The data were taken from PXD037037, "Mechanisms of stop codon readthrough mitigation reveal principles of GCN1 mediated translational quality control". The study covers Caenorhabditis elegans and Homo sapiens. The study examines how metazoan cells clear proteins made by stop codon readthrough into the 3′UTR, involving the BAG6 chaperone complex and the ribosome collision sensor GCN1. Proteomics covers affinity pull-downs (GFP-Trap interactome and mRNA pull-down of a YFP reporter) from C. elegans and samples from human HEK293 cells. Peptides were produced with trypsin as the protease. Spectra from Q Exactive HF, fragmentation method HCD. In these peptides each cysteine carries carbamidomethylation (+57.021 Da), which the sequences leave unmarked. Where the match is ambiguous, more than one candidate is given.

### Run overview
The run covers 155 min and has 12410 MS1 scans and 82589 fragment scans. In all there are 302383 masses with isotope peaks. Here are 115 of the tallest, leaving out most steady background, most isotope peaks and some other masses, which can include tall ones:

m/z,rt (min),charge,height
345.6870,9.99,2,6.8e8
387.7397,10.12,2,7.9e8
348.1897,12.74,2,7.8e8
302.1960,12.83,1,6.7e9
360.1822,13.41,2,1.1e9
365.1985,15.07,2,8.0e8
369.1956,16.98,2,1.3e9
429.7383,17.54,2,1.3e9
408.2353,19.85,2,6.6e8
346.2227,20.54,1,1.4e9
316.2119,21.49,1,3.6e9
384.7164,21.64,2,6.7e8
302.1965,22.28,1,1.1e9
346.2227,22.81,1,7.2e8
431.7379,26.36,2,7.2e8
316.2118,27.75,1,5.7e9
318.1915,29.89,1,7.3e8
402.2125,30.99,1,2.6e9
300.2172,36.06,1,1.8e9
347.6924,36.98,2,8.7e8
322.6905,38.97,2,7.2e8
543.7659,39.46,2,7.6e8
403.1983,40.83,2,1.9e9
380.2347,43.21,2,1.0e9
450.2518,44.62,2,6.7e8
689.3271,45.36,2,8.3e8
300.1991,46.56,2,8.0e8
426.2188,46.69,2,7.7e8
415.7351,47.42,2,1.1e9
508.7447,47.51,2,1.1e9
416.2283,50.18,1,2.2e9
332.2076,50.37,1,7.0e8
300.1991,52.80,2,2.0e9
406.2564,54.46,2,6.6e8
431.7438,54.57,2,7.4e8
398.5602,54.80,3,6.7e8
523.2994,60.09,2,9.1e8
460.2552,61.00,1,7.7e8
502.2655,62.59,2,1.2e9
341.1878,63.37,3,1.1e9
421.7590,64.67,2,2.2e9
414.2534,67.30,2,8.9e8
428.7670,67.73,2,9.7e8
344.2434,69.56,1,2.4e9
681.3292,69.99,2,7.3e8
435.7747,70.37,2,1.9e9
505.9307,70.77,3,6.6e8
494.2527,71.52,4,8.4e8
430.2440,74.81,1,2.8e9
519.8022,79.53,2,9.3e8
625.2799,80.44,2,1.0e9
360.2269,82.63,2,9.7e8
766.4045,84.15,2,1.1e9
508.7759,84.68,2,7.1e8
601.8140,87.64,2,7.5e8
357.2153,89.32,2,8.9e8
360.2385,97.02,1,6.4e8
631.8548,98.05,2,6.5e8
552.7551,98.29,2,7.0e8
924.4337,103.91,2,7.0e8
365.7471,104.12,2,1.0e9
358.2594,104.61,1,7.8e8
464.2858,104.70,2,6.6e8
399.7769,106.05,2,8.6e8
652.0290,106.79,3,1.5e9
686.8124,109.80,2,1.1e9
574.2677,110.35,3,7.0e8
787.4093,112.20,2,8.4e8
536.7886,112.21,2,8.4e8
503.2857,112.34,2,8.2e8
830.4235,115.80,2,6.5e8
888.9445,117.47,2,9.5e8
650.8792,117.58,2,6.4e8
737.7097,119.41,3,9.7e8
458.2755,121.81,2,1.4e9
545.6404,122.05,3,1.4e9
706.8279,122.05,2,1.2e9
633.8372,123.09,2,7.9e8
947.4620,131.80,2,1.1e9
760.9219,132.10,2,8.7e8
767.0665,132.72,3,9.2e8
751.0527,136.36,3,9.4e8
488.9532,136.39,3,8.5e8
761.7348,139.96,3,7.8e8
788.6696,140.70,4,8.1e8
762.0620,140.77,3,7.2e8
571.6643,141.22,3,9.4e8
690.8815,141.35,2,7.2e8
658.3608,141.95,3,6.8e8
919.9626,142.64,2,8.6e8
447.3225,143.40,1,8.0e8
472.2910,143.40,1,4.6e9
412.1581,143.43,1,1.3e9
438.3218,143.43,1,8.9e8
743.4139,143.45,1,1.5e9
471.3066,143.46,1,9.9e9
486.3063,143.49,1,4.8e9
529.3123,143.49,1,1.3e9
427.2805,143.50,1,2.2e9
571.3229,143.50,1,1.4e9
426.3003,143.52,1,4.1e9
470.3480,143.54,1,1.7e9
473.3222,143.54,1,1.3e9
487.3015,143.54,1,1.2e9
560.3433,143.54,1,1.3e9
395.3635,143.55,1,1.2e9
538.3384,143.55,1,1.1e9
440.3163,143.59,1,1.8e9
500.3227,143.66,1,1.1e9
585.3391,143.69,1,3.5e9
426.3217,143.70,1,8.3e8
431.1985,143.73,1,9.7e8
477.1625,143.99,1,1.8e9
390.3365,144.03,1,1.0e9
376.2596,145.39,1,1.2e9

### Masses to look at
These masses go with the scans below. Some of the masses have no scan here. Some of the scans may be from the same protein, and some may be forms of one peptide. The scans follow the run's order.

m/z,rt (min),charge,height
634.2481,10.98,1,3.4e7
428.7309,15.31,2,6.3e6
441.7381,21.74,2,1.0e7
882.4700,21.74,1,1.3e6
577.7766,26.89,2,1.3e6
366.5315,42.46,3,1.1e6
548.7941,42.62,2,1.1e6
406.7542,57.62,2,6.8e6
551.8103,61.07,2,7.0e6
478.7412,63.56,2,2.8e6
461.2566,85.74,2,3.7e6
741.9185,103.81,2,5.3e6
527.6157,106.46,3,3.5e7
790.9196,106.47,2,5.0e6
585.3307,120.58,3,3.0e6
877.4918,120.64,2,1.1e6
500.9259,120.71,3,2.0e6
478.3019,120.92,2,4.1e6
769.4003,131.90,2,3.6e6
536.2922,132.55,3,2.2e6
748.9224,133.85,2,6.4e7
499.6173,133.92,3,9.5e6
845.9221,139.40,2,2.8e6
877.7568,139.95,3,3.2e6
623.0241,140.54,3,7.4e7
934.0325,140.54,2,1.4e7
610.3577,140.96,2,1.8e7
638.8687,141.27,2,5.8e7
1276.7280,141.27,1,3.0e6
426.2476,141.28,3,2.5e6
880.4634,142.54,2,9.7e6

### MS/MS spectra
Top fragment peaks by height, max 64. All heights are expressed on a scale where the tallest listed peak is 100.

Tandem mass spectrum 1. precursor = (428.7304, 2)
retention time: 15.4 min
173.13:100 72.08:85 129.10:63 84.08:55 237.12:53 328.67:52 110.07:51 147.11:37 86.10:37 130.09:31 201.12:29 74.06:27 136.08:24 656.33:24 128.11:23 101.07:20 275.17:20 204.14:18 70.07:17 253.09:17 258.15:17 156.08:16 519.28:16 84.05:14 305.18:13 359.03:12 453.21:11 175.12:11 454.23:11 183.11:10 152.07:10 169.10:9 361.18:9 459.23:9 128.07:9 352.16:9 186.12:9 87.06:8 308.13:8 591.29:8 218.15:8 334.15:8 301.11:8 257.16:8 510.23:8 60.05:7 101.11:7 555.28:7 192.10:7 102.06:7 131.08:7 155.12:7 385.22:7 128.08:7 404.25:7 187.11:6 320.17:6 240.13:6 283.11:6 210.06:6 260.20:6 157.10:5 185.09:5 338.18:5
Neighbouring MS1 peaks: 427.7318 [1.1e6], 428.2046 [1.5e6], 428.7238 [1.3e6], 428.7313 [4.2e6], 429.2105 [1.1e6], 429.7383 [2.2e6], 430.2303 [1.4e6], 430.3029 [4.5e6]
Shortlist: {"SLHDVTGK": 0.99}
From: Strictosidine synthase conserved region domain-containing protein (CELE_F57C2.5, O62265)
Ions assigned: y1 (147.11), y2 (204.14), y3 (305.18), y4 (404.25), y5 (519.28), y6 (656.33), y6^2+ (328.67), y7^2+ (385.22), b2 (201.12), b3 (338.18), b4 (453.21), y1-18 (129.10), y1-17 (130.09), y2-18 (186.12), y2-17 (187.11), b2-18 (183.11), b3-18 (320.17), a1 (60.05), a2 (173.13), internal-VTG-18 (240.13), internal-HD (253.09), internal-VTG (258.15), internal-HDV (352.16), immonium V (72.08), immonium T (74.06), immonium K-17 (84.08), immonium L/I (86.10), immonium K (101.11), immonium H (110.07)

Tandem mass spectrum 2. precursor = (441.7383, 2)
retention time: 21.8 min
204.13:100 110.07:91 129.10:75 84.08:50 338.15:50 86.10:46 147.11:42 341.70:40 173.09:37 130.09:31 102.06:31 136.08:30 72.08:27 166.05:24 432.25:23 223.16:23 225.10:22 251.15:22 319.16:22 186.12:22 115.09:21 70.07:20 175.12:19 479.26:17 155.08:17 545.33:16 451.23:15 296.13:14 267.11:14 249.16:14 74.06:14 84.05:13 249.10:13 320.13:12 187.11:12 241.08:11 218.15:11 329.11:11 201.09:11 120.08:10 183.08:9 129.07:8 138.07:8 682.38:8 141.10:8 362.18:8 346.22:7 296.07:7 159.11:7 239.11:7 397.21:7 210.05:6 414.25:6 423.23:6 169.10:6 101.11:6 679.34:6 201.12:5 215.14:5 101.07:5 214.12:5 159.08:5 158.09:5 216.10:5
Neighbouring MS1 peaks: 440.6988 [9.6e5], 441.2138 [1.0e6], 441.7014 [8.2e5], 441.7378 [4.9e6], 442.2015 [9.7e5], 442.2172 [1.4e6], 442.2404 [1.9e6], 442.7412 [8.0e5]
Shortlist: {"AEHILDGK": 0.99}
From: Strictosidine synthase conserved region domain-containing protein (CELE_F57C2.5, O62265)
Ions assigned: y1 (147.11), y2 (204.13), y3 (319.16), y4 (432.25), y5 (545.33), y6 (682.38), y6^2+ (341.70), b2 (201.09), b3 (338.15), b4 (451.23), b6 (679.34), y1-18 (129.10), y1-17 (130.09), y2-18 (186.12), y2-17 (187.11), y7-18^2+ (397.21), b2-18 (183.08), b3-18 (320.13), a2 (173.09), a4 (423.23), internal-HI-28 (223.16), internal-EH-28 (239.11), internal-EH-18 (249.10), internal-HI (251.15), internal-EH (267.11), internal-HILD (479.26), immonium E-18 (84.05), immonium K-17 (84.08), immonium L/I (86.10), immonium K (101.11), immonium E (102.06), immonium H (110.07)

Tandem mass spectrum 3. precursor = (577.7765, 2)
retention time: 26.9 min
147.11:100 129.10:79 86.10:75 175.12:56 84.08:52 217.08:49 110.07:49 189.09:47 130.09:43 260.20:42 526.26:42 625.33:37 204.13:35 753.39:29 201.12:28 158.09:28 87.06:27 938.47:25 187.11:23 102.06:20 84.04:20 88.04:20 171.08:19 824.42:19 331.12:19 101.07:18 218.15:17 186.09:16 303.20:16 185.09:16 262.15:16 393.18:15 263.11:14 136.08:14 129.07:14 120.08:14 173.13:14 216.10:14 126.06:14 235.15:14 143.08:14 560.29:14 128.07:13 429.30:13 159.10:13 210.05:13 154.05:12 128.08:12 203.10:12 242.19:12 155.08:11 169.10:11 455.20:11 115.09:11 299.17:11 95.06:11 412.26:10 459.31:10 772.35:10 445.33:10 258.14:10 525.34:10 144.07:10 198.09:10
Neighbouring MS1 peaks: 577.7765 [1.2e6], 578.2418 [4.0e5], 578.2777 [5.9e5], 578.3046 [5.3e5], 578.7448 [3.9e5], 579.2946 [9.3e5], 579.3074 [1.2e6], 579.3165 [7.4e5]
Shortlist: {"SENAQVTYSR": 0.99}
From: Uncharacterized protein (CELE_T27F6.7, O45871)
Ions assigned: y1 (175.12), y4 (526.26), y5 (625.33), y6 (753.39), y7 (824.42), y8 (938.47), b2 (217.08), b3 (331.12), y1-17 (158.09), a2 (189.09), internal-AQV (299.17), immonium E-18 (84.04), immonium N (87.06), immonium Q (101.07), immonium E (102.06), immonium Y (136.08)

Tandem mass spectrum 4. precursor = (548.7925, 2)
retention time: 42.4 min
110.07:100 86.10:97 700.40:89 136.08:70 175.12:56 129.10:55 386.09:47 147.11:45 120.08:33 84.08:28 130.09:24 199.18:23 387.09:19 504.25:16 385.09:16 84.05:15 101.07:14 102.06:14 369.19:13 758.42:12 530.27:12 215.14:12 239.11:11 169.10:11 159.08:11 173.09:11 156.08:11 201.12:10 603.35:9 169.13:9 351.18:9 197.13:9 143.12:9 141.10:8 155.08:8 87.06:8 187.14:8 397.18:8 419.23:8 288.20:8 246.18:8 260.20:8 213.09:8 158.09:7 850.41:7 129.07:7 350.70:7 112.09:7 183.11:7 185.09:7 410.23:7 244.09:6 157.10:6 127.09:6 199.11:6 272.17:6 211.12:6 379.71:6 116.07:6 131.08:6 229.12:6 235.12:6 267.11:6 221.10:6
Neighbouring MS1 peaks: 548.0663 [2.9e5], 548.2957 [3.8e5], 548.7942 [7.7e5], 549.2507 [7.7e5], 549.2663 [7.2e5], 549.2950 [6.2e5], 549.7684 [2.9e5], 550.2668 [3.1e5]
Shortlist: {"SATHPSLLDR": 0.95}
From: Strictosidine synthase conserved region domain-containing protein (CELE_F57C2.5, O62265)
Ions assigned: y1 (175.12), y5 (603.35), y6 (700.40), y6^2+ (350.70), y7^2+ (419.23), b2 (159.08), b4 (397.18), y1-17 (158.09), y7-18^2+ (410.23), a2 (131.08), a4 (369.19), immonium L/I (86.10), immonium H (110.07), immonium R-17 (112.09)

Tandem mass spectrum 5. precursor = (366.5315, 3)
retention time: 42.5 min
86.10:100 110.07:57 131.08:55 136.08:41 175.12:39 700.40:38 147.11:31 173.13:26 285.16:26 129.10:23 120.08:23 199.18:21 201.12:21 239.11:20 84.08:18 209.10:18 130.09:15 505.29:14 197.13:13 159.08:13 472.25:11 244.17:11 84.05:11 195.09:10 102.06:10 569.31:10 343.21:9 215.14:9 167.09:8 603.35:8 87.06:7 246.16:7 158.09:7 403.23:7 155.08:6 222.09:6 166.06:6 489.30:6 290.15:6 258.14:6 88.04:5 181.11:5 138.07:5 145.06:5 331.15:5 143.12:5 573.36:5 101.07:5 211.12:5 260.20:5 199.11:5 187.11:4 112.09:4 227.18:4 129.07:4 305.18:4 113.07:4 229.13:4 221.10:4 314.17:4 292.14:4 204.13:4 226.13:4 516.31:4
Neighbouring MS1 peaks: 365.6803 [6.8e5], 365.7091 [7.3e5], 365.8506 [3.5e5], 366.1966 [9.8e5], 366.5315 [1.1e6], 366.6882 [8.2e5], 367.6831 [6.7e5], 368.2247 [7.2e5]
Shortlist: {"SATHPSLLDR isolated at M+1": 0.99}
From: Strictosidine synthase conserved region domain-containing protein (CELE_F57C2.5, O62265)
Ions assigned: y1 (175.12), y2 (290.15), y3 (403.23), y4 (516.31), y5 (603.35), y6 (700.40), b2 (159.08), y1-17 (158.09), a2 (131.08), immonium L/I (86.10), immonium D (88.04), immonium H (110.07), immonium R-17 (112.09)

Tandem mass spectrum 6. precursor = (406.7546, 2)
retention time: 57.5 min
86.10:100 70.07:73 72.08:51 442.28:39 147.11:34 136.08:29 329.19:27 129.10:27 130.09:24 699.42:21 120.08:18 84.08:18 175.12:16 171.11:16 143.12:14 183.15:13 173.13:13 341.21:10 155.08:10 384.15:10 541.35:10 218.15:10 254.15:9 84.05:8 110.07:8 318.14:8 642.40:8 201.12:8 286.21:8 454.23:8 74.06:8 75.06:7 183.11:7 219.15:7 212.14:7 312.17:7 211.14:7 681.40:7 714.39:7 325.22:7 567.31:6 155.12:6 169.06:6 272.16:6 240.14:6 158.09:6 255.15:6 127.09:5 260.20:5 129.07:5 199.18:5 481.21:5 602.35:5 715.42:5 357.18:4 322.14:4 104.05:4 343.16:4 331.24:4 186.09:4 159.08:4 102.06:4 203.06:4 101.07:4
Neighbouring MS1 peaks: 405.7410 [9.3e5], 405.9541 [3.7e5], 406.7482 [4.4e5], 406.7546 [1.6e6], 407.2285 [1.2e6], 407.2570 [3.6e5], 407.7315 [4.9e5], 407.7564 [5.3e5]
Shortlist: {"LGSLPGIR": 0.95}
From: Strictosidine synthase conserved region domain-containing protein (CELE_F57C2.5, O62265)
Ions assigned: y1 (175.12), y4 (442.28), y6 (642.40), y7 (699.42), b2 (171.11), y1-17 (158.09), y7-18 (681.40), y7-18^2+ (341.21), b3-18 (240.14), a2 (143.12), immonium P (70.07), immonium L/I (86.10)

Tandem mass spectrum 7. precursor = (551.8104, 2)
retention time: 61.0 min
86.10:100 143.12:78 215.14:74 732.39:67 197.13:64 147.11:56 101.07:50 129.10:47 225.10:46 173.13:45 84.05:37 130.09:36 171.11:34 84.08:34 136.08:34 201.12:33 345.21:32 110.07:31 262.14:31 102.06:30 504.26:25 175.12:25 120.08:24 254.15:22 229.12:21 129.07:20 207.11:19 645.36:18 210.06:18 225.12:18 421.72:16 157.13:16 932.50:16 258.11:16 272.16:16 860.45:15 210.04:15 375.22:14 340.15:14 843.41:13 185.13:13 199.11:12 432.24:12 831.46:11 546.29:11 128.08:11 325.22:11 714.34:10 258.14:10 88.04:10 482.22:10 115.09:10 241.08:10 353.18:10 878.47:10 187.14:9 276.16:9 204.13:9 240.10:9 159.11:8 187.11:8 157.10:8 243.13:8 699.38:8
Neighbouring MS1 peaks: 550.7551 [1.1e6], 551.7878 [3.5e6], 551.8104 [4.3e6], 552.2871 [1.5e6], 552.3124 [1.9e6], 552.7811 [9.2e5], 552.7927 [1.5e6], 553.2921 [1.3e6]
Shortlist: {"GITVSVNSPTK": 0.99}
From: EGF-like domain-containing protein (CELE_R09H10.5, Q21884)
Ions assigned: y1 (147.11), y3 (345.21), y4 (432.24), y5 (546.29), y6 (645.36), y7 (732.39), y8 (831.46), y9 (932.50), b2 (171.11), b3 (272.16), y1-18 (129.10), y1-17 (130.09), b3-18 (254.15), a2 (143.12), immonium K-17 (84.08), immonium L/I (86.10)

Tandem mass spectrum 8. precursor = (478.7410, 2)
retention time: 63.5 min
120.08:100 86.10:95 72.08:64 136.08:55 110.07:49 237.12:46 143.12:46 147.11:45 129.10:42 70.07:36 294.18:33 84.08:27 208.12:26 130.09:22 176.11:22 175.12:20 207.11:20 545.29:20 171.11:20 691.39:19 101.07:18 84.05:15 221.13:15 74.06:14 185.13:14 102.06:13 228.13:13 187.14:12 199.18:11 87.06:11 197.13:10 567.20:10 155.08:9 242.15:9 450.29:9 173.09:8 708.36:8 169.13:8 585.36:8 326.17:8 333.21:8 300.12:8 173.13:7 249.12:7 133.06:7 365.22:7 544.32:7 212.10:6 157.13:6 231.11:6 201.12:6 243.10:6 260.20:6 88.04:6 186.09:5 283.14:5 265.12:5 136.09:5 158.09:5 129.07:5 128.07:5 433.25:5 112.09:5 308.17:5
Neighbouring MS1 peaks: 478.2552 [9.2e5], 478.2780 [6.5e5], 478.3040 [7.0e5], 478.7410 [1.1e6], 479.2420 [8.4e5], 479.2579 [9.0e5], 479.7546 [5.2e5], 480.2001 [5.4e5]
Shortlist: {"FTYPDSVK": 0.95}
From: Aurora/IPL1-related protein kinase 2 (air-2, O01427)
Ions assigned: y1 (147.11), y3 (333.21), y5 (545.29), y6 (708.36), b2 (249.12), y1-18 (129.10), y1-17 (130.09), b2-18 (231.11), a2 (221.13), internal-PDS (300.12), immonium P (70.07), immonium V (72.08), immonium T (74.06), immonium K-17 (84.08), immonium D (88.04), immonium F (120.08), immonium Y (136.08)

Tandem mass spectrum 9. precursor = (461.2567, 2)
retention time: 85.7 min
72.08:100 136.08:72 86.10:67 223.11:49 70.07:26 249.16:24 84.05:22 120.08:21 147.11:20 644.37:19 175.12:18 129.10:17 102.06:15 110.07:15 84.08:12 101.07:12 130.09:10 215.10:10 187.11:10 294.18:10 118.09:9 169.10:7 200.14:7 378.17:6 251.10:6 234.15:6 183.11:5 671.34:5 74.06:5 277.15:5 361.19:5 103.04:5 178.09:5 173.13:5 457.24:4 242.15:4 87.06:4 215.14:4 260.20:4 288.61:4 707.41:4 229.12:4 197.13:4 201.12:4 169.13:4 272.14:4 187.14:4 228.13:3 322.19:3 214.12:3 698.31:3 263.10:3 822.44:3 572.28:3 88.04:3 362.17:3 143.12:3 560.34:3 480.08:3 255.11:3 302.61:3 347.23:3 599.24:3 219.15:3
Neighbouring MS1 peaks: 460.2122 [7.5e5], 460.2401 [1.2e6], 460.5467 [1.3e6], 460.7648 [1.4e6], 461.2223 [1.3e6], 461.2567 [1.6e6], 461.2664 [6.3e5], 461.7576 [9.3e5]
Shortlist: {"VDFVNLSK": 0.99}
From: K Homology domain-containing protein (imph-1, K8FE02)
Ions assigned: y1 (147.11), y2 (234.15), y3 (347.23), y5 (560.34), y6 (707.41), y7 (822.44), b2 (215.10), b3 (362.17), y1-18 (129.10), y1-17 (130.09), b6-17 (671.34), a2 (187.11), internal-FVN (361.19), immonium V (72.08), immonium K-17 (84.08), immonium L/I (86.10), immonium N (87.06), immonium D (88.04), immonium F (120.08)

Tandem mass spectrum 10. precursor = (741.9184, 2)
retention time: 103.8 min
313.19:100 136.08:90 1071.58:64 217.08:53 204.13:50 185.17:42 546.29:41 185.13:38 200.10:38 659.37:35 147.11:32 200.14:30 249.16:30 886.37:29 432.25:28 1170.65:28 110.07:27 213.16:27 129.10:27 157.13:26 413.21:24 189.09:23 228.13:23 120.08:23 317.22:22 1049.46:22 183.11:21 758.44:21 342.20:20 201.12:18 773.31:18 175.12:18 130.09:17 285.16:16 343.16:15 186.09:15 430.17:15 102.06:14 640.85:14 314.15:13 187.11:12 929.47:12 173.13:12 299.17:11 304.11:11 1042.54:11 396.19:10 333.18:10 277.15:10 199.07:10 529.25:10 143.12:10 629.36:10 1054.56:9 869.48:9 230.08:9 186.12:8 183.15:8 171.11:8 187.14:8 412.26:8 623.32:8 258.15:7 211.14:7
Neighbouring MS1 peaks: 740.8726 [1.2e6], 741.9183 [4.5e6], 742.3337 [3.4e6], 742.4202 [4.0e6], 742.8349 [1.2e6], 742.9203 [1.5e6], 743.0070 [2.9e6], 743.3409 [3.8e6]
Shortlist: {"IAQVGQQVINDIGK": 0.99}
From: Short-chain dehydrogenase/reductase 3 (dhs-4, O18030)
Ions assigned: y1 (147.11), y2 (204.13), y3 (317.22), y4 (432.25), y5 (546.29), y6 (659.37), y7 (758.44), y10 (1071.58), y11 (1170.65), b2 (185.13), b3 (313.19), b4 (412.26), y1-18 (129.10), y1-17 (130.09), y2-18 (186.12), y2-17 (187.11), y8-17 (869.48), y10-17 (1054.56), y12-18^2+ (640.85), a2 (157.13), internal-QVG (285.16), internal-AQV (299.17), internal-GQQ (314.15), internal-IND (343.16), internal-QVGQ (413.21)

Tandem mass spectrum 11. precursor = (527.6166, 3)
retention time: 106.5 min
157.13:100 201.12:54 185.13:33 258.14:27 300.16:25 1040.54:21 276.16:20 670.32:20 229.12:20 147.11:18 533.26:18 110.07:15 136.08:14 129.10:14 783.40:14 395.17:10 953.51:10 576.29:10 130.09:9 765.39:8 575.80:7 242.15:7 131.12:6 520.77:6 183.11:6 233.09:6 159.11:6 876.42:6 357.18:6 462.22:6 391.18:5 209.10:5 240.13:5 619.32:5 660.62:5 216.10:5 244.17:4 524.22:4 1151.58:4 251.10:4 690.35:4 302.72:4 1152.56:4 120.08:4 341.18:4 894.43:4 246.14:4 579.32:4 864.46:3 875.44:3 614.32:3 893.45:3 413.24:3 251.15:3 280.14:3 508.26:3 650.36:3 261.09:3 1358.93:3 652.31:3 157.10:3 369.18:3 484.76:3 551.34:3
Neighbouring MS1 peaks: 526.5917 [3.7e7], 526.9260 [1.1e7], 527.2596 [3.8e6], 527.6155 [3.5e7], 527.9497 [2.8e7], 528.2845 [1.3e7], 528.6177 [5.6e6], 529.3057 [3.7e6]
Shortlist: {"ALDLQSGILHAADEK": 0.99}
From: Probable 26S proteasome regulatory subunit rpn-6.1 (rpn-6.1, Q20938)
Ions assigned: y1 (147.11), y2 (276.16), y3 (391.18), y4 (462.22), y5 (533.26), y6 (670.32), y7 (783.40), y9 (953.51), y10 (1040.54), y10^2+ (520.77), b2 (185.13), b3 (300.16), b4 (413.24), y1-18 (129.10), y1-17 (130.09), y2-18 (258.14), y6-18 (652.31), y7-18 (765.39), y11-17 (1151.58), y11-18^2+ (575.80), y11-17^2+ (576.29), y13-17^2+ (690.35), a2 (157.13), internal-LD-28 (201.12), internal-HA (209.10), internal-QS (216.10), internal-LD (229.12), internal-LQ (242.15), internal-LH (251.15), internal-HAA (280.14), internal-DLQ (357.18), internal-HAAD (395.17), immonium H (110.07)

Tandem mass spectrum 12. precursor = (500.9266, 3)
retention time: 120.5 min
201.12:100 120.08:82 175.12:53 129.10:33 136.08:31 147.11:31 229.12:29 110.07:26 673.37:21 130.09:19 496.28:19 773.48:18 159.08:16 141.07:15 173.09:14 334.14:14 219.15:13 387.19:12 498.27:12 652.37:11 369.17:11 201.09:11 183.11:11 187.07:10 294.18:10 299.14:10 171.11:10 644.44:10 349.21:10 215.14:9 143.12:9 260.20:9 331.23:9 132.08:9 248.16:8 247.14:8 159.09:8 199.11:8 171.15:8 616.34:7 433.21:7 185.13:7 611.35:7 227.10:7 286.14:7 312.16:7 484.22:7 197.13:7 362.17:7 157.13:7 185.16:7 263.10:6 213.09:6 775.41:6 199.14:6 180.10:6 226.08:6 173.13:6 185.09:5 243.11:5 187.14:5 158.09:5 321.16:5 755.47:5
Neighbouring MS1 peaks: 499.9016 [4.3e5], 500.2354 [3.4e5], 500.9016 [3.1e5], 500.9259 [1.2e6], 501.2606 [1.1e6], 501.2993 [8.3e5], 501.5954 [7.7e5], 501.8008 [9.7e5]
Shortlist: {"ADFVVESTGVFTTK": 0.99}
From: Glyceraldehyde-3-phosphate dehydrogenase 1 (gpd-1, P04970) (or a close relative)
Ions assigned: y1 (147.11), y2 (248.16), y3 (349.21), y4 (496.28), y6 (652.37), b2 (187.07), b3 (334.14), b4 (433.21), y1-18 (129.10), y1-17 (130.09), a2 (159.08), internal-DFV (362.17), immonium F (120.08)

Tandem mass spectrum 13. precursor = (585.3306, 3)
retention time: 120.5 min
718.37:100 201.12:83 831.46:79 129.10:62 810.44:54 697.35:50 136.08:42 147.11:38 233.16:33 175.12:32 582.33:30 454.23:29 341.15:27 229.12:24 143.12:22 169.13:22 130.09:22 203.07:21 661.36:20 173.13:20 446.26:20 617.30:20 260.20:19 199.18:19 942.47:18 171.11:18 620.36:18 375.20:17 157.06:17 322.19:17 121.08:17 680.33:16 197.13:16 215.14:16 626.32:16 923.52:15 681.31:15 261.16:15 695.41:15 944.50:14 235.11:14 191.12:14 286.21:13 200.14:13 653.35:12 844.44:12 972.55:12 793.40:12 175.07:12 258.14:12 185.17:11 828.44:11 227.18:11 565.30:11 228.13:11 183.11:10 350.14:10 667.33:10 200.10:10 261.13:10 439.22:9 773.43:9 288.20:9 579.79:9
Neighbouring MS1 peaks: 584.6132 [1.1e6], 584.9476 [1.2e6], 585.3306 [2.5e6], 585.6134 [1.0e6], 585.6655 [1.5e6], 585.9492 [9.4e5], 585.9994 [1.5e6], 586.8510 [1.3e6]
Shortlist: {"DIKPENLLIGSQGELK": 0.99}
From: Aurora/IPL1-related protein kinase 2 (air-2, O01427)
Ions assigned: y1 (147.11), y2 (260.20), y4 (446.26), y6 (661.36), y7 (718.37), y8 (831.46), b2 (229.12), b6 (697.35), b7 (810.44), b8 (923.52), y1-18 (129.10), y1-17 (130.09), b5-18 (565.30), b6-17 (680.33), b7-17 (793.40), b11-17^2+ (582.33), a2 (201.12), internal-IG-28 (143.12), internal-IG (171.11), internal-LL-28 (199.18), internal-NL-28 (200.14), internal-LL (227.18), internal-NL (228.13), internal-IGS (258.14), internal-PEN (341.15), internal-PENL (454.23)

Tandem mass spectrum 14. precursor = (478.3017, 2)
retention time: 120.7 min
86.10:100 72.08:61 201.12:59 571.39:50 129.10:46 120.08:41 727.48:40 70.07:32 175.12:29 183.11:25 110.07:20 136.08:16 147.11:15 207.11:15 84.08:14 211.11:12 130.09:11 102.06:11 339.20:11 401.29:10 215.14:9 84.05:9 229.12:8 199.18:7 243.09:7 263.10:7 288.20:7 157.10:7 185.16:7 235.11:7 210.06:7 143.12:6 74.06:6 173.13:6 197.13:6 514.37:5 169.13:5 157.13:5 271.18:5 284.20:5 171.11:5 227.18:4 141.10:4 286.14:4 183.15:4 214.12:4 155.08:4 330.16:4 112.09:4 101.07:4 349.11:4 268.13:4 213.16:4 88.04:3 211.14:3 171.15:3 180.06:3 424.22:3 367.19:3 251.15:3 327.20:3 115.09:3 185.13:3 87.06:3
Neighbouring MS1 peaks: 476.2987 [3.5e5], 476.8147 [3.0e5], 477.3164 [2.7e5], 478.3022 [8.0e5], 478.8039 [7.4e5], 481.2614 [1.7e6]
Shortlist: {"EVGVGLLLR": 0.99}
From: Fatty acid-binding protein homolog 5 (lbp-5, O01814)
Ions assigned: y1 (175.12), y2 (288.20), y3 (401.29), y4 (514.37), y5 (571.39), y7 (727.48), b2 (229.12), b3 (286.14), y2-17 (271.18), b2-18 (211.11), b3-18 (268.13), b4-18 (367.19), b5-18 (424.22), a1 (102.06), a2 (201.12), internal-VG-28 (129.10), internal-GL-28 (143.12), internal-VG (157.10), internal-GL (171.11), internal-LL-28 (199.18), internal-GVG (214.12), internal-LL (227.18), internal-GLL (284.20), internal-GVGL (327.20), immonium V (72.08), immonium E-18 (84.05), immonium L/I (86.10), immonium R-17 (112.09)

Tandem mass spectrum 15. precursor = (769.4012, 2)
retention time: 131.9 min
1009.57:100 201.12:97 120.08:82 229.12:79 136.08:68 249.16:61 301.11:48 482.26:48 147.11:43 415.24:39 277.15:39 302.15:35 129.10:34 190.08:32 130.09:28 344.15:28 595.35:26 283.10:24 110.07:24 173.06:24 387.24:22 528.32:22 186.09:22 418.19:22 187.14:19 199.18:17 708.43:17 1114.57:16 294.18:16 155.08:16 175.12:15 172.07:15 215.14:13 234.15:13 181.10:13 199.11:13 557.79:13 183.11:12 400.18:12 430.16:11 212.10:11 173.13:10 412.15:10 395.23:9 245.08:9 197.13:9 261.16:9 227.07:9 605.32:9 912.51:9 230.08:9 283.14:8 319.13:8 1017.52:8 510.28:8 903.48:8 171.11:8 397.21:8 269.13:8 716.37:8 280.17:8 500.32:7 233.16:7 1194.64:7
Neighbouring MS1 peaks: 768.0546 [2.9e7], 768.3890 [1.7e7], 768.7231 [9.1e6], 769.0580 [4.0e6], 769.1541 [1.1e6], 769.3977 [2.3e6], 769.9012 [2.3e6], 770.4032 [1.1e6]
Shortlist: {"LYFPNGIQLTEDK": 0.95}
From: Strictosidine synthase conserved region domain-containing protein (CELE_F57C2.5, O62265)
Ions assigned: y1 (147.11), y5 (605.32), y8 (903.48), y9 (1017.52), y10 (1114.57), y10^2+ (557.79), b2 (277.15), y1-18 (129.10), y1-17 (130.09), a2 (249.16), internal-PNG (269.13), immonium F (120.08), immonium Y (136.08)
Probable co-eluting peptide: VEDGQPGFIISTFK/2 at m/z 769.40, with b2 (229.12), y2 (294.18), b3 (344.15), y3 (395.23), y4 (482.26), y5 (595.35), y6 (708.43), y9 (1009.57)

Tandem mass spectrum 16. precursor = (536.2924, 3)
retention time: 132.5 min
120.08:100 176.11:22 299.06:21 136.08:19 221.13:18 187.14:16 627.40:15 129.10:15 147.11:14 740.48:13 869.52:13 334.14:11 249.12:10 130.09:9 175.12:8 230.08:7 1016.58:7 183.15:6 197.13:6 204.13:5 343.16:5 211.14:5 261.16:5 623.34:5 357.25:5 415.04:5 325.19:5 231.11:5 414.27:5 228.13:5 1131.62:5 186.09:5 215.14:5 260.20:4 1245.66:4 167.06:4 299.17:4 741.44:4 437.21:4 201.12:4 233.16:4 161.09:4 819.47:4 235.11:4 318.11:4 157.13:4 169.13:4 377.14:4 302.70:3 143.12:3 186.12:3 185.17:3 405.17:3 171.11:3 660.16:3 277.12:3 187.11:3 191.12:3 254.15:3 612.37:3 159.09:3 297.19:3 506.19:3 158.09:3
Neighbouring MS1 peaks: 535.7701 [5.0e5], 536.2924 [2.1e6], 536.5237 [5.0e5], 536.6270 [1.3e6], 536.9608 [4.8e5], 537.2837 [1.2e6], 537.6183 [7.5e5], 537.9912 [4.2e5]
Shortlist: {"FTINDFEIGRPLGK": 0.99}
From: Aurora/IPL1-related protein kinase 2 (air-2, O01427)
Ions assigned: y1 (147.11), y2 (204.13), y4 (414.27), y6 (627.40), y7 (740.48), y8 (869.52), y9 (1016.58), y10 (1131.62), y11 (1245.66), y11^2+ (623.34), b2 (249.12), y1-18 (129.10), y1-17 (130.09), y2-18 (186.12), y2-17 (187.11), b2-18 (231.11), a2 (221.13), internal-IG-28 (143.12), internal-IG (171.11), internal-PL-28 (183.15), internal-TI-28 (187.14), internal-TI-18 (197.13), internal-PL (211.14), internal-TI (215.14), internal-IN (228.13), internal-ND (230.08), internal-FE (277.12), internal-IND (343.16), internal-NDF (377.14), internal-NDFE (506.19), immonium F (120.08)

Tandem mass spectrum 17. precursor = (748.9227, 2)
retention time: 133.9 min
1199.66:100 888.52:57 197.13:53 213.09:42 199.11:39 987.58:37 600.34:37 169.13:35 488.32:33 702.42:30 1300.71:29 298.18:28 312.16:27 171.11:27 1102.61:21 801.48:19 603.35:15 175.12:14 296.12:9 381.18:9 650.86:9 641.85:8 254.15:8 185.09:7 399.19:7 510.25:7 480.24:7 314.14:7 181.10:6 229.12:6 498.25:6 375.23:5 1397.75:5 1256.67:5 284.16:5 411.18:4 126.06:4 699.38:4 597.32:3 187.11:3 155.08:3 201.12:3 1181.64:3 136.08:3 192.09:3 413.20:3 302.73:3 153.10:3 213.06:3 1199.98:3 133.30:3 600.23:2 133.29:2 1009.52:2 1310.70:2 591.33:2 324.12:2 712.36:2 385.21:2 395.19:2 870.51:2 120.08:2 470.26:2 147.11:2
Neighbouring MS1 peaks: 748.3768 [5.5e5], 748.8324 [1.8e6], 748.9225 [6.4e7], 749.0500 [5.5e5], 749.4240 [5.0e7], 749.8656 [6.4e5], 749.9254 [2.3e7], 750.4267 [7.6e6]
Shortlist: {"VPTPDVSVVDLTVR": 0.99}
From: Glyceraldehyde-3-phosphate dehydrogenase 1 (gpd-1, P04970) (or a close relative)
Ions assigned: y1 (175.12), y3 (375.23), y4 (488.32), y5 (603.35), y6 (702.42), y7 (801.48), y8 (888.52), y9 (987.58), y10 (1102.61), y11 (1199.66), y11^2+ (600.34), y12 (1300.71), y12^2+ (650.86), y13 (1397.75), y13^2+ (699.38), b2 (197.13), b3 (298.18), b5 (510.25), b10 (1009.52), y8-18 (870.51), y11-18 (1181.64), y11-18^2+ (591.33), y12-18^2+ (641.85), a2 (169.13), internal-PT-28 (171.11), internal-PT-18 (181.10), internal-PD-28 (185.09), internal-VS (187.11), internal-PT (199.11), internal-TV (201.12), internal-PD (213.09), internal-DL (229.12), internal-TPD-18 (296.12), internal-PDV (312.16), internal-TPD (314.14), internal-PDVS (399.19), internal-PTPD (411.18), internal-TPDV (413.20), internal-PDVSV (498.25), internal-PDVSVV (597.32)

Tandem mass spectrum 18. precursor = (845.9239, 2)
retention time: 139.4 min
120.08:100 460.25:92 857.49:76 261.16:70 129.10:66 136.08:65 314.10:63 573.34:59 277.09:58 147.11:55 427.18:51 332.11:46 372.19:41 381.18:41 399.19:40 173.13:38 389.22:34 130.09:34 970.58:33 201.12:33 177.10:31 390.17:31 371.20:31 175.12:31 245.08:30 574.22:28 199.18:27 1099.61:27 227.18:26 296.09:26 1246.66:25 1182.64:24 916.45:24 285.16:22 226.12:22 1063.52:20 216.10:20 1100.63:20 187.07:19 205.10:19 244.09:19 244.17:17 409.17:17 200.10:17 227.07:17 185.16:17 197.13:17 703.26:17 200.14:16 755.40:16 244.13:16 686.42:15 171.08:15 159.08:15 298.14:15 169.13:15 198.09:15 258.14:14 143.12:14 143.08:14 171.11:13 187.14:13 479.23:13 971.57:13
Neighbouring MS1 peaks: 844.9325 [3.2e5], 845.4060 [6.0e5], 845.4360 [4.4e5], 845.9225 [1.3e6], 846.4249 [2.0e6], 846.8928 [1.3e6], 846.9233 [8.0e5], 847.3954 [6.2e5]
Shortlist: {"EDSIM[Oxidation]ELGNILAQNK": 0.99}
From: Probable 26S proteasome regulatory subunit rpn-6.1 (rpn-6.1, Q20938)
Ions assigned: y1 (147.11), y2 (261.16), y3 (389.22), y4 (460.25), y5 (573.34), y6 (686.42), y8 (857.49), y9 (970.58), y10 (1099.61), y11 (1246.66), b2 (245.08), b3 (332.11), y1-18 (129.10), y1-17 (130.09), y2-17 (244.13), y3-18 (371.20), y3-17 (372.19), y11-64 (1182.64), b2-18 (227.07), b3-18 (314.10), b4-18 (427.18), b5-18 (574.22), b6-18 (703.26), internal-LG-28 (143.12), internal-LG (171.11), internal-SI-28 (173.13), internal-IL-28 (199.18), internal-AQ (200.10), internal-SI (201.12), internal-IL (227.18), internal-M[Oxidation]E (277.09), internal-LGN (285.16), internal-IM[Oxidation]E (390.17)

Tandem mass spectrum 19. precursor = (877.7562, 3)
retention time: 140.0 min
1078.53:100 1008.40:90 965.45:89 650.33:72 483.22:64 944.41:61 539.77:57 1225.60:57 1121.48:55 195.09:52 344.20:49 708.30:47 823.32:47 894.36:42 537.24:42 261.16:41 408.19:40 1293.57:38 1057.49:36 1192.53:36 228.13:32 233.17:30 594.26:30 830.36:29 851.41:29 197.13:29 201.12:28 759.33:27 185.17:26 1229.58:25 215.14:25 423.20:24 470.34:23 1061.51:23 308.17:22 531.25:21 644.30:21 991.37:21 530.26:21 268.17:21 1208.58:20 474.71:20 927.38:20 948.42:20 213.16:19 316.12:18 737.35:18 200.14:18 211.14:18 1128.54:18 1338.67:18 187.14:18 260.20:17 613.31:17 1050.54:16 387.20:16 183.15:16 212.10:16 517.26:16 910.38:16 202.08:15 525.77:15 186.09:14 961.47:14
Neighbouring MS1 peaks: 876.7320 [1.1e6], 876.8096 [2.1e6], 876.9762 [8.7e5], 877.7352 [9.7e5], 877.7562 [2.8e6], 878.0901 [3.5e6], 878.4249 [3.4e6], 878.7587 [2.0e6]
Shortlist: {"GHLDNISNNLFLTAINADNGEM[Oxidation]NK": 0.99}
From: Probable aconitate hydratase, mitochondrial (aco-2, P34455)
Ions assigned: y2 (261.16), y3 (408.19), y5 (594.26), y6 (708.30), y7 (823.32), y8 (894.36), y9 (1008.40), y10 (1121.48), y11 (1192.53), y12 (1293.57), b2 (195.09), b3 (308.17), b4 (423.20), b4^2+ (212.10), b5 (537.24), b6 (650.33), b7 (737.35), b8 (851.41), b9 (965.45), b9^2+ (483.22), b10 (1078.53), b10^2+ (539.77), b11 (1225.60), b11^2+ (613.31), b12 (1338.67), y5-64 (530.26), y6-64 (644.30), y7-64 (759.33), y9-64 (944.41), y9-17 (991.37), y10-64 (1057.49), y12-64 (1229.58), b9-17 (948.42), b9-17^2+ (474.71), b10-17 (1061.51), b10-17^2+ (531.25), b11-17 (1208.58), a10 (1050.54), internal-NA (186.09), internal-LT-28 (187.14), internal-LT-18 (197.13), internal-NI-28 (200.14), internal-IS (201.12), internal-SN (202.08), internal-LT (215.14), internal-NI (228.13), internal-SNN (316.12)

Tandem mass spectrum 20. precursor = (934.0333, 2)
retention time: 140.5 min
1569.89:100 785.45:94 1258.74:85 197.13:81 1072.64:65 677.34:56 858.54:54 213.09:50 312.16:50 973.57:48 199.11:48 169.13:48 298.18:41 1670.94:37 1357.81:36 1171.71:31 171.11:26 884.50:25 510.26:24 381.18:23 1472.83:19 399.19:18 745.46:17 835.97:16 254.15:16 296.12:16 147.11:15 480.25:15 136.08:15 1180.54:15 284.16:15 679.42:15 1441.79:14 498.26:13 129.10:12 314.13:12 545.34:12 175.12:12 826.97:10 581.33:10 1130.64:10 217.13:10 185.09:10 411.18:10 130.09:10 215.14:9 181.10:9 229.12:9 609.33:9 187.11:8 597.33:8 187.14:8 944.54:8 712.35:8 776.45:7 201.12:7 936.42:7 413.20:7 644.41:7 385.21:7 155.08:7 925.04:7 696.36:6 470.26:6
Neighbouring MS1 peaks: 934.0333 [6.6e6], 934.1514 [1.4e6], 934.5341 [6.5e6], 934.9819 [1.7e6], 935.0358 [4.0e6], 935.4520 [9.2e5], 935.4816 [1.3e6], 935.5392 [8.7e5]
Relative to scan 17, this peptide measures about 370.22 Da heavier. The peaks in common include scan 17's b2, b3 and b5. Shifted by that mass: that scan's y1 to 545.34 (y4 here), y3 to 745.46 (y6 here), y4 to 858.54 (y7 here), y5 to 973.57 (y8 here), y6 to 1072.64 (y9 here).
Shortlist: {"VPTPDVSVVDLTVRLEK": 0.99}
From: Glyceraldehyde-3-phosphate dehydrogenase 1 (gpd-1, P04970) (or a close relative)
Ions assigned: y1 (147.11), y4 (545.34), y5 (644.41), y6 (745.46), y7 (858.54), y8 (973.57), y9 (1072.64), y10 (1171.71), y11 (1258.74), y12 (1357.81), y13 (1472.83), y14 (1569.89), y14^2+ (785.45), y15 (1670.94), y15^2+ (835.97), y16^2+ (884.50), b2 (197.13), b3 (298.18), b5 (510.26), b6 (609.33), b7 (696.36), y1-18 (129.10), y1-17 (130.09), y15-18^2+ (826.97), a2 (169.13), a6 (581.33), internal-PT-28 (171.11), internal-PT-18 (181.10), internal-PD-28 (185.09), internal-VS (187.11), internal-LT-28 (187.14), internal-PT (199.11), internal-TV (201.12), internal-PD (213.09), internal-LT (215.14), internal-DL (229.12), internal-TPD-18 (296.12), internal-PDV (312.16), internal-TPD (314.13), internal-PDVS (399.19), internal-TPDV (413.20), internal-PDVSV (498.26), internal-PDVSVV (597.33)

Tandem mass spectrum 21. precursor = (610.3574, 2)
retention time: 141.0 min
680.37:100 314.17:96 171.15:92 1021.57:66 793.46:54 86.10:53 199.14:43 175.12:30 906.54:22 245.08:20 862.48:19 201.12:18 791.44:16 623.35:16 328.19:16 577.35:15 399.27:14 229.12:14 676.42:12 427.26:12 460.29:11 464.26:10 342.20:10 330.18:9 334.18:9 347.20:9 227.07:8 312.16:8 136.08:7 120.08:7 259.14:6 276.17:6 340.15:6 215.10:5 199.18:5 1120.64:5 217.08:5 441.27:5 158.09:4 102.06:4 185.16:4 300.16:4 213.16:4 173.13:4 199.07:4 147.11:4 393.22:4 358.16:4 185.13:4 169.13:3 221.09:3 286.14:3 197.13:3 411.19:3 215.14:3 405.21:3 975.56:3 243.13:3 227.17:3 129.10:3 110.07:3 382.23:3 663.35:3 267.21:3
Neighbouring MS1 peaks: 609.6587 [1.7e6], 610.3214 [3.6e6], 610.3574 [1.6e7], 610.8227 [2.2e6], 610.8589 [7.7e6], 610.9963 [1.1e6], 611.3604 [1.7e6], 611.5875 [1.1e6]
Shortlist: {"VVDLIGYIATR": 0.99}
From: Glyceraldehyde-3-phosphate dehydrogenase 1 (gpd-1, P04970) (or a close relative)
Ions assigned: y1 (175.12), y2 (276.17), y3 (347.20), y4 (460.29), y5 (623.35), y6 (680.37), y7 (793.46), y8 (906.54), y9 (1021.57), y10 (1120.64), b2 (199.14), b3 (314.17), b4 (427.26), y1-17 (158.09), y2-17 (259.14), y3-17 (330.18), y6-17 (663.35), a2 (171.15), internal-IA (185.13), internal-DL-28 (201.12), internal-VD (215.10), internal-GY (221.09), internal-LI (227.17), internal-DL (229.12), internal-VDL (328.19), internal-IGY (334.18), internal-DLI (342.20), internal-GYIA (405.21), internal-VDLI (441.27), immonium L/I (86.10), immonium Y (136.08)

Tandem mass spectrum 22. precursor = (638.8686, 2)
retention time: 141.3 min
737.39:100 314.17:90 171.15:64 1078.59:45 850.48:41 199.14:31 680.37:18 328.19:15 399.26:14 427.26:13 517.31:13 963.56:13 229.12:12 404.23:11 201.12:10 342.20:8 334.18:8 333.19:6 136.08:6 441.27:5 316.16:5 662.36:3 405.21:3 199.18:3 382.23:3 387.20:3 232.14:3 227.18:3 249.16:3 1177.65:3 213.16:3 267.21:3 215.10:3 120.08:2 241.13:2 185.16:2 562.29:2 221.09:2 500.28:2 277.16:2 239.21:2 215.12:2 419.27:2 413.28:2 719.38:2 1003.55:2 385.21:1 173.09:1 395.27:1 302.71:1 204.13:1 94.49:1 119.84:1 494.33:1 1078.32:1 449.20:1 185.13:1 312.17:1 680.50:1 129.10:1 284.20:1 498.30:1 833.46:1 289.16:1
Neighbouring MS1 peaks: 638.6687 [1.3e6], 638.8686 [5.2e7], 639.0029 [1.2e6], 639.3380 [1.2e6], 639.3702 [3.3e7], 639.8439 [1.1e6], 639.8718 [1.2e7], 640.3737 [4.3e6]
Against scan 21, this peptide measures about 57.02 Da heavier. Recurring here: that scan's b2, b3 and b4. Moved by the same mass: scan 21's y1 to 232.14 (y2 here), y2 to 333.19 (y3 here), y3 to 404.23 (y4 here), y4 to 517.31 (y5 here), y5 to 680.37 (y6 here).
Shortlist: {"VVDLIGYIATRG": 0.99}
From: Glyceraldehyde-3-phosphate dehydrogenase 1 (gpd-1, P04970) (or a close relative)
Ions assigned: y2 (232.14), y3 (333.19), y4 (404.23), y5 (517.31), y6 (680.37), y7 (737.39), y8 (850.48), y9 (963.56), y10 (1078.59), y11 (1177.65), b2 (199.14), b3 (314.17), b4 (427.26), y2-17 (215.12), y3-17 (316.16), y4-17 (387.20), y5-17 (500.28), y6-18 (662.36), y7-18 (719.38), y8-17 (833.46), a2 (171.15), a4 (399.26), internal-AT (173.09), internal-IA (185.13), internal-DL-28 (201.12), internal-VD (215.10), internal-GY (221.09), internal-LI (227.18), internal-DL (229.12), internal-YI-28 (249.16), internal-YI (277.16), internal-LIG (284.20), internal-VDL (328.19), internal-IGY (334.18), internal-DLI (342.20), internal-GYIA (405.21), internal-VDLI (441.27), immonium Y (136.08)

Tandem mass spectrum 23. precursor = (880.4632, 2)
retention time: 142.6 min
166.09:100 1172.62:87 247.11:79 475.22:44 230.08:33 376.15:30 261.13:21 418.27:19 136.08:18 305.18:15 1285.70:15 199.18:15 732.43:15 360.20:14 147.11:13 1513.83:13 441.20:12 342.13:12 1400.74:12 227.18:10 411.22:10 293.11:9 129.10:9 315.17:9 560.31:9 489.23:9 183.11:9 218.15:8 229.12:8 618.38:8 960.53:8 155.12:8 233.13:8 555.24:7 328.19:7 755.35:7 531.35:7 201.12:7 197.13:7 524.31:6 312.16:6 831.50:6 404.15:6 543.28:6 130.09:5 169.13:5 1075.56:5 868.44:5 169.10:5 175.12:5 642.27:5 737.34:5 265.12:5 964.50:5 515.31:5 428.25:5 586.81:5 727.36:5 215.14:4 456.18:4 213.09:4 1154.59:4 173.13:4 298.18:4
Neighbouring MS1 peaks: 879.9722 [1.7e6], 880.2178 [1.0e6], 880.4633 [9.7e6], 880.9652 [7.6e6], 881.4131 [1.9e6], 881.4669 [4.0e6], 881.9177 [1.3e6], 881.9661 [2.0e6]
Shortlist: {"VM[Oxidation]LDLPDEVNSLLSAK": 0.99}
From: Probable 26S proteasome regulatory subunit rpn-6.1 (rpn-6.1, Q20938)
Ions assigned: y1 (147.11), y2 (218.15), y3 (305.18), y4 (418.27), y5 (531.35), y6 (618.38), y7 (732.43), y8 (831.50), y9 (960.53), y10 (1075.56), y11 (1172.62), y11^2+ (586.81), y12 (1285.70), y13 (1400.74), y14 (1513.83), b2 (247.11), b3 (360.20), b4 (475.22), y1-18 (129.10), y1-17 (130.09), y2-17 (201.12), y11-18 (1154.59), b2-64 (183.11), b5-64 (524.31), b9-64 (964.50), internal-LL-28 (199.18), internal-PD (213.09), internal-LL (227.18), internal-LD (229.12), internal-M[Oxidation]L-28 (233.13), internal-M[Oxidation]L (261.13), internal-NSL (315.17), internal-PDE (342.13), internal-M[Oxidation]LD (376.15), internal-NSLL (428.25), internal-DLPD (441.20), internal-M[Oxidation]LDL (489.23), internal-PDEVN (555.24), internal-PDEVNS (642.27)

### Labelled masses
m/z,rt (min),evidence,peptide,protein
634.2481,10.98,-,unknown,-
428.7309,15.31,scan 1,SLHDVTGK,Strictosidine synthase conserved region domain-containing protein (O62265)
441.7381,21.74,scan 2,AEHILDGK,Strictosidine synthase conserved region domain-containing protein (O62265)
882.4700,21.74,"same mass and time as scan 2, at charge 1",AEHILDGK,Strictosidine synthase conserved region domain-containing protein (O62265)
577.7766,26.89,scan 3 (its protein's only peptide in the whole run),SENAQVTYSR,Uncharacterized protein (O45871) (rests on one peptide)
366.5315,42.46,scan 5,SATHPSLLDR isolated at M+1,Strictosidine synthase conserved region domain-containing protein (O62265)
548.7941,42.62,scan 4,SATHPSLLDR,Strictosidine synthase conserved region domain-containing protein (O62265)
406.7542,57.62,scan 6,LGSLPGIR,Strictosidine synthase conserved region domain-containing protein (O62265)
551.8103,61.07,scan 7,GITVSVNSPTK,EGF-like domain-containing protein (Q21884)
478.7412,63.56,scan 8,FTYPDSVK,air-2
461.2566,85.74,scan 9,VDFVNLSK,imph-1
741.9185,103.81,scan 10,IAQVGQQVINDIGK,dhs-4
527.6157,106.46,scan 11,ALDLQSGILHAADEK,rpn-6.1
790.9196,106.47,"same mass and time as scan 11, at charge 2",ALDLQSGILHAADEK,rpn-6.1
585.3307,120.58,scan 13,DIKPENLLIGSQGELK,air-2
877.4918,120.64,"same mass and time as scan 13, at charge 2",DIKPENLLIGSQGELK,air-2
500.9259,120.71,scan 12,ADFVVESTGVFTTK,gpd-1 (or a close relative)
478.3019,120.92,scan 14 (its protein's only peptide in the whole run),EVGVGLLLR,lbp-5 (rests on one peptide)
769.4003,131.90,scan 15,LYFPNGIQLTEDK,Strictosidine synthase conserved region domain-containing protein (O62265)
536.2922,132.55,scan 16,FTINDFEIGRPLGK,air-2
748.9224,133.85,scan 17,VPTPDVSVVDLTVR,gpd-1 (or a close relative)
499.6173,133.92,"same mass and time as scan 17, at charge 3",VPTPDVSVVDLTVR,gpd-1 (or a close relative)
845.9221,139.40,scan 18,EDSIM[Oxidation]ELGNILAQNK,rpn-6.1
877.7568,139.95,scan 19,GHLDNISNNLFLTAINADNGEM[Oxidation]NK,aco-2
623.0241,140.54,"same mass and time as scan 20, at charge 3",VPTPDVSVVDLTVRLEK,gpd-1 (or a close relative)
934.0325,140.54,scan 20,VPTPDVSVVDLTVRLEK,gpd-1 (or a close relative)
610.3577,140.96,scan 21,VVDLIGYIATR,gpd-1 (or a close relative)
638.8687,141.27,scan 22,VVDLIGYIATRG,gpd-1 (or a close relative)
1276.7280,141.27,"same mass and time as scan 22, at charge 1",VVDLIGYIATRG,gpd-1 (or a close relative)
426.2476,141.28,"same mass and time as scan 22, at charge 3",VVDLIGYIATRG,gpd-1 (or a close relative)
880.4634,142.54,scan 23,VM[Oxidation]LDLPDEVNSLLSAK,rpn-6.1

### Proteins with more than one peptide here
- Scans 1, 2, 4, 5, 6 and 15: 5 peptides of Strictosidine synthase conserved region domain-containing protein (CELE_F57C2.5, O62265). These scans cover residues 59-66, 233-245, 299-316 and 354-361 of its 391 residues.
- Scans 8, 13 and 16: 3 peptides of Aurora/IPL1-related protein kinase 2 (air-2, O01427). These scans cover residues 25-38, 153-168 and 243-250 of its 305 residues.
- Scans 11, 18 and 23: 3 peptides of Probable 26S proteasome regulatory subunit rpn-6.1 (rpn-6.1, Q20938). These scans cover residues 61-75, 224-238 and 275-290 of its 438 residues.
- Scans 12, 17, 20, 21 and 22: 5 peptides of Glyceraldehyde-3-phosphate dehydrogenase 1 (gpd-1, P04970). These scans cover residues 97-110, 241-257 and 330-341 of its 341 residues. Each could also come from a close relative.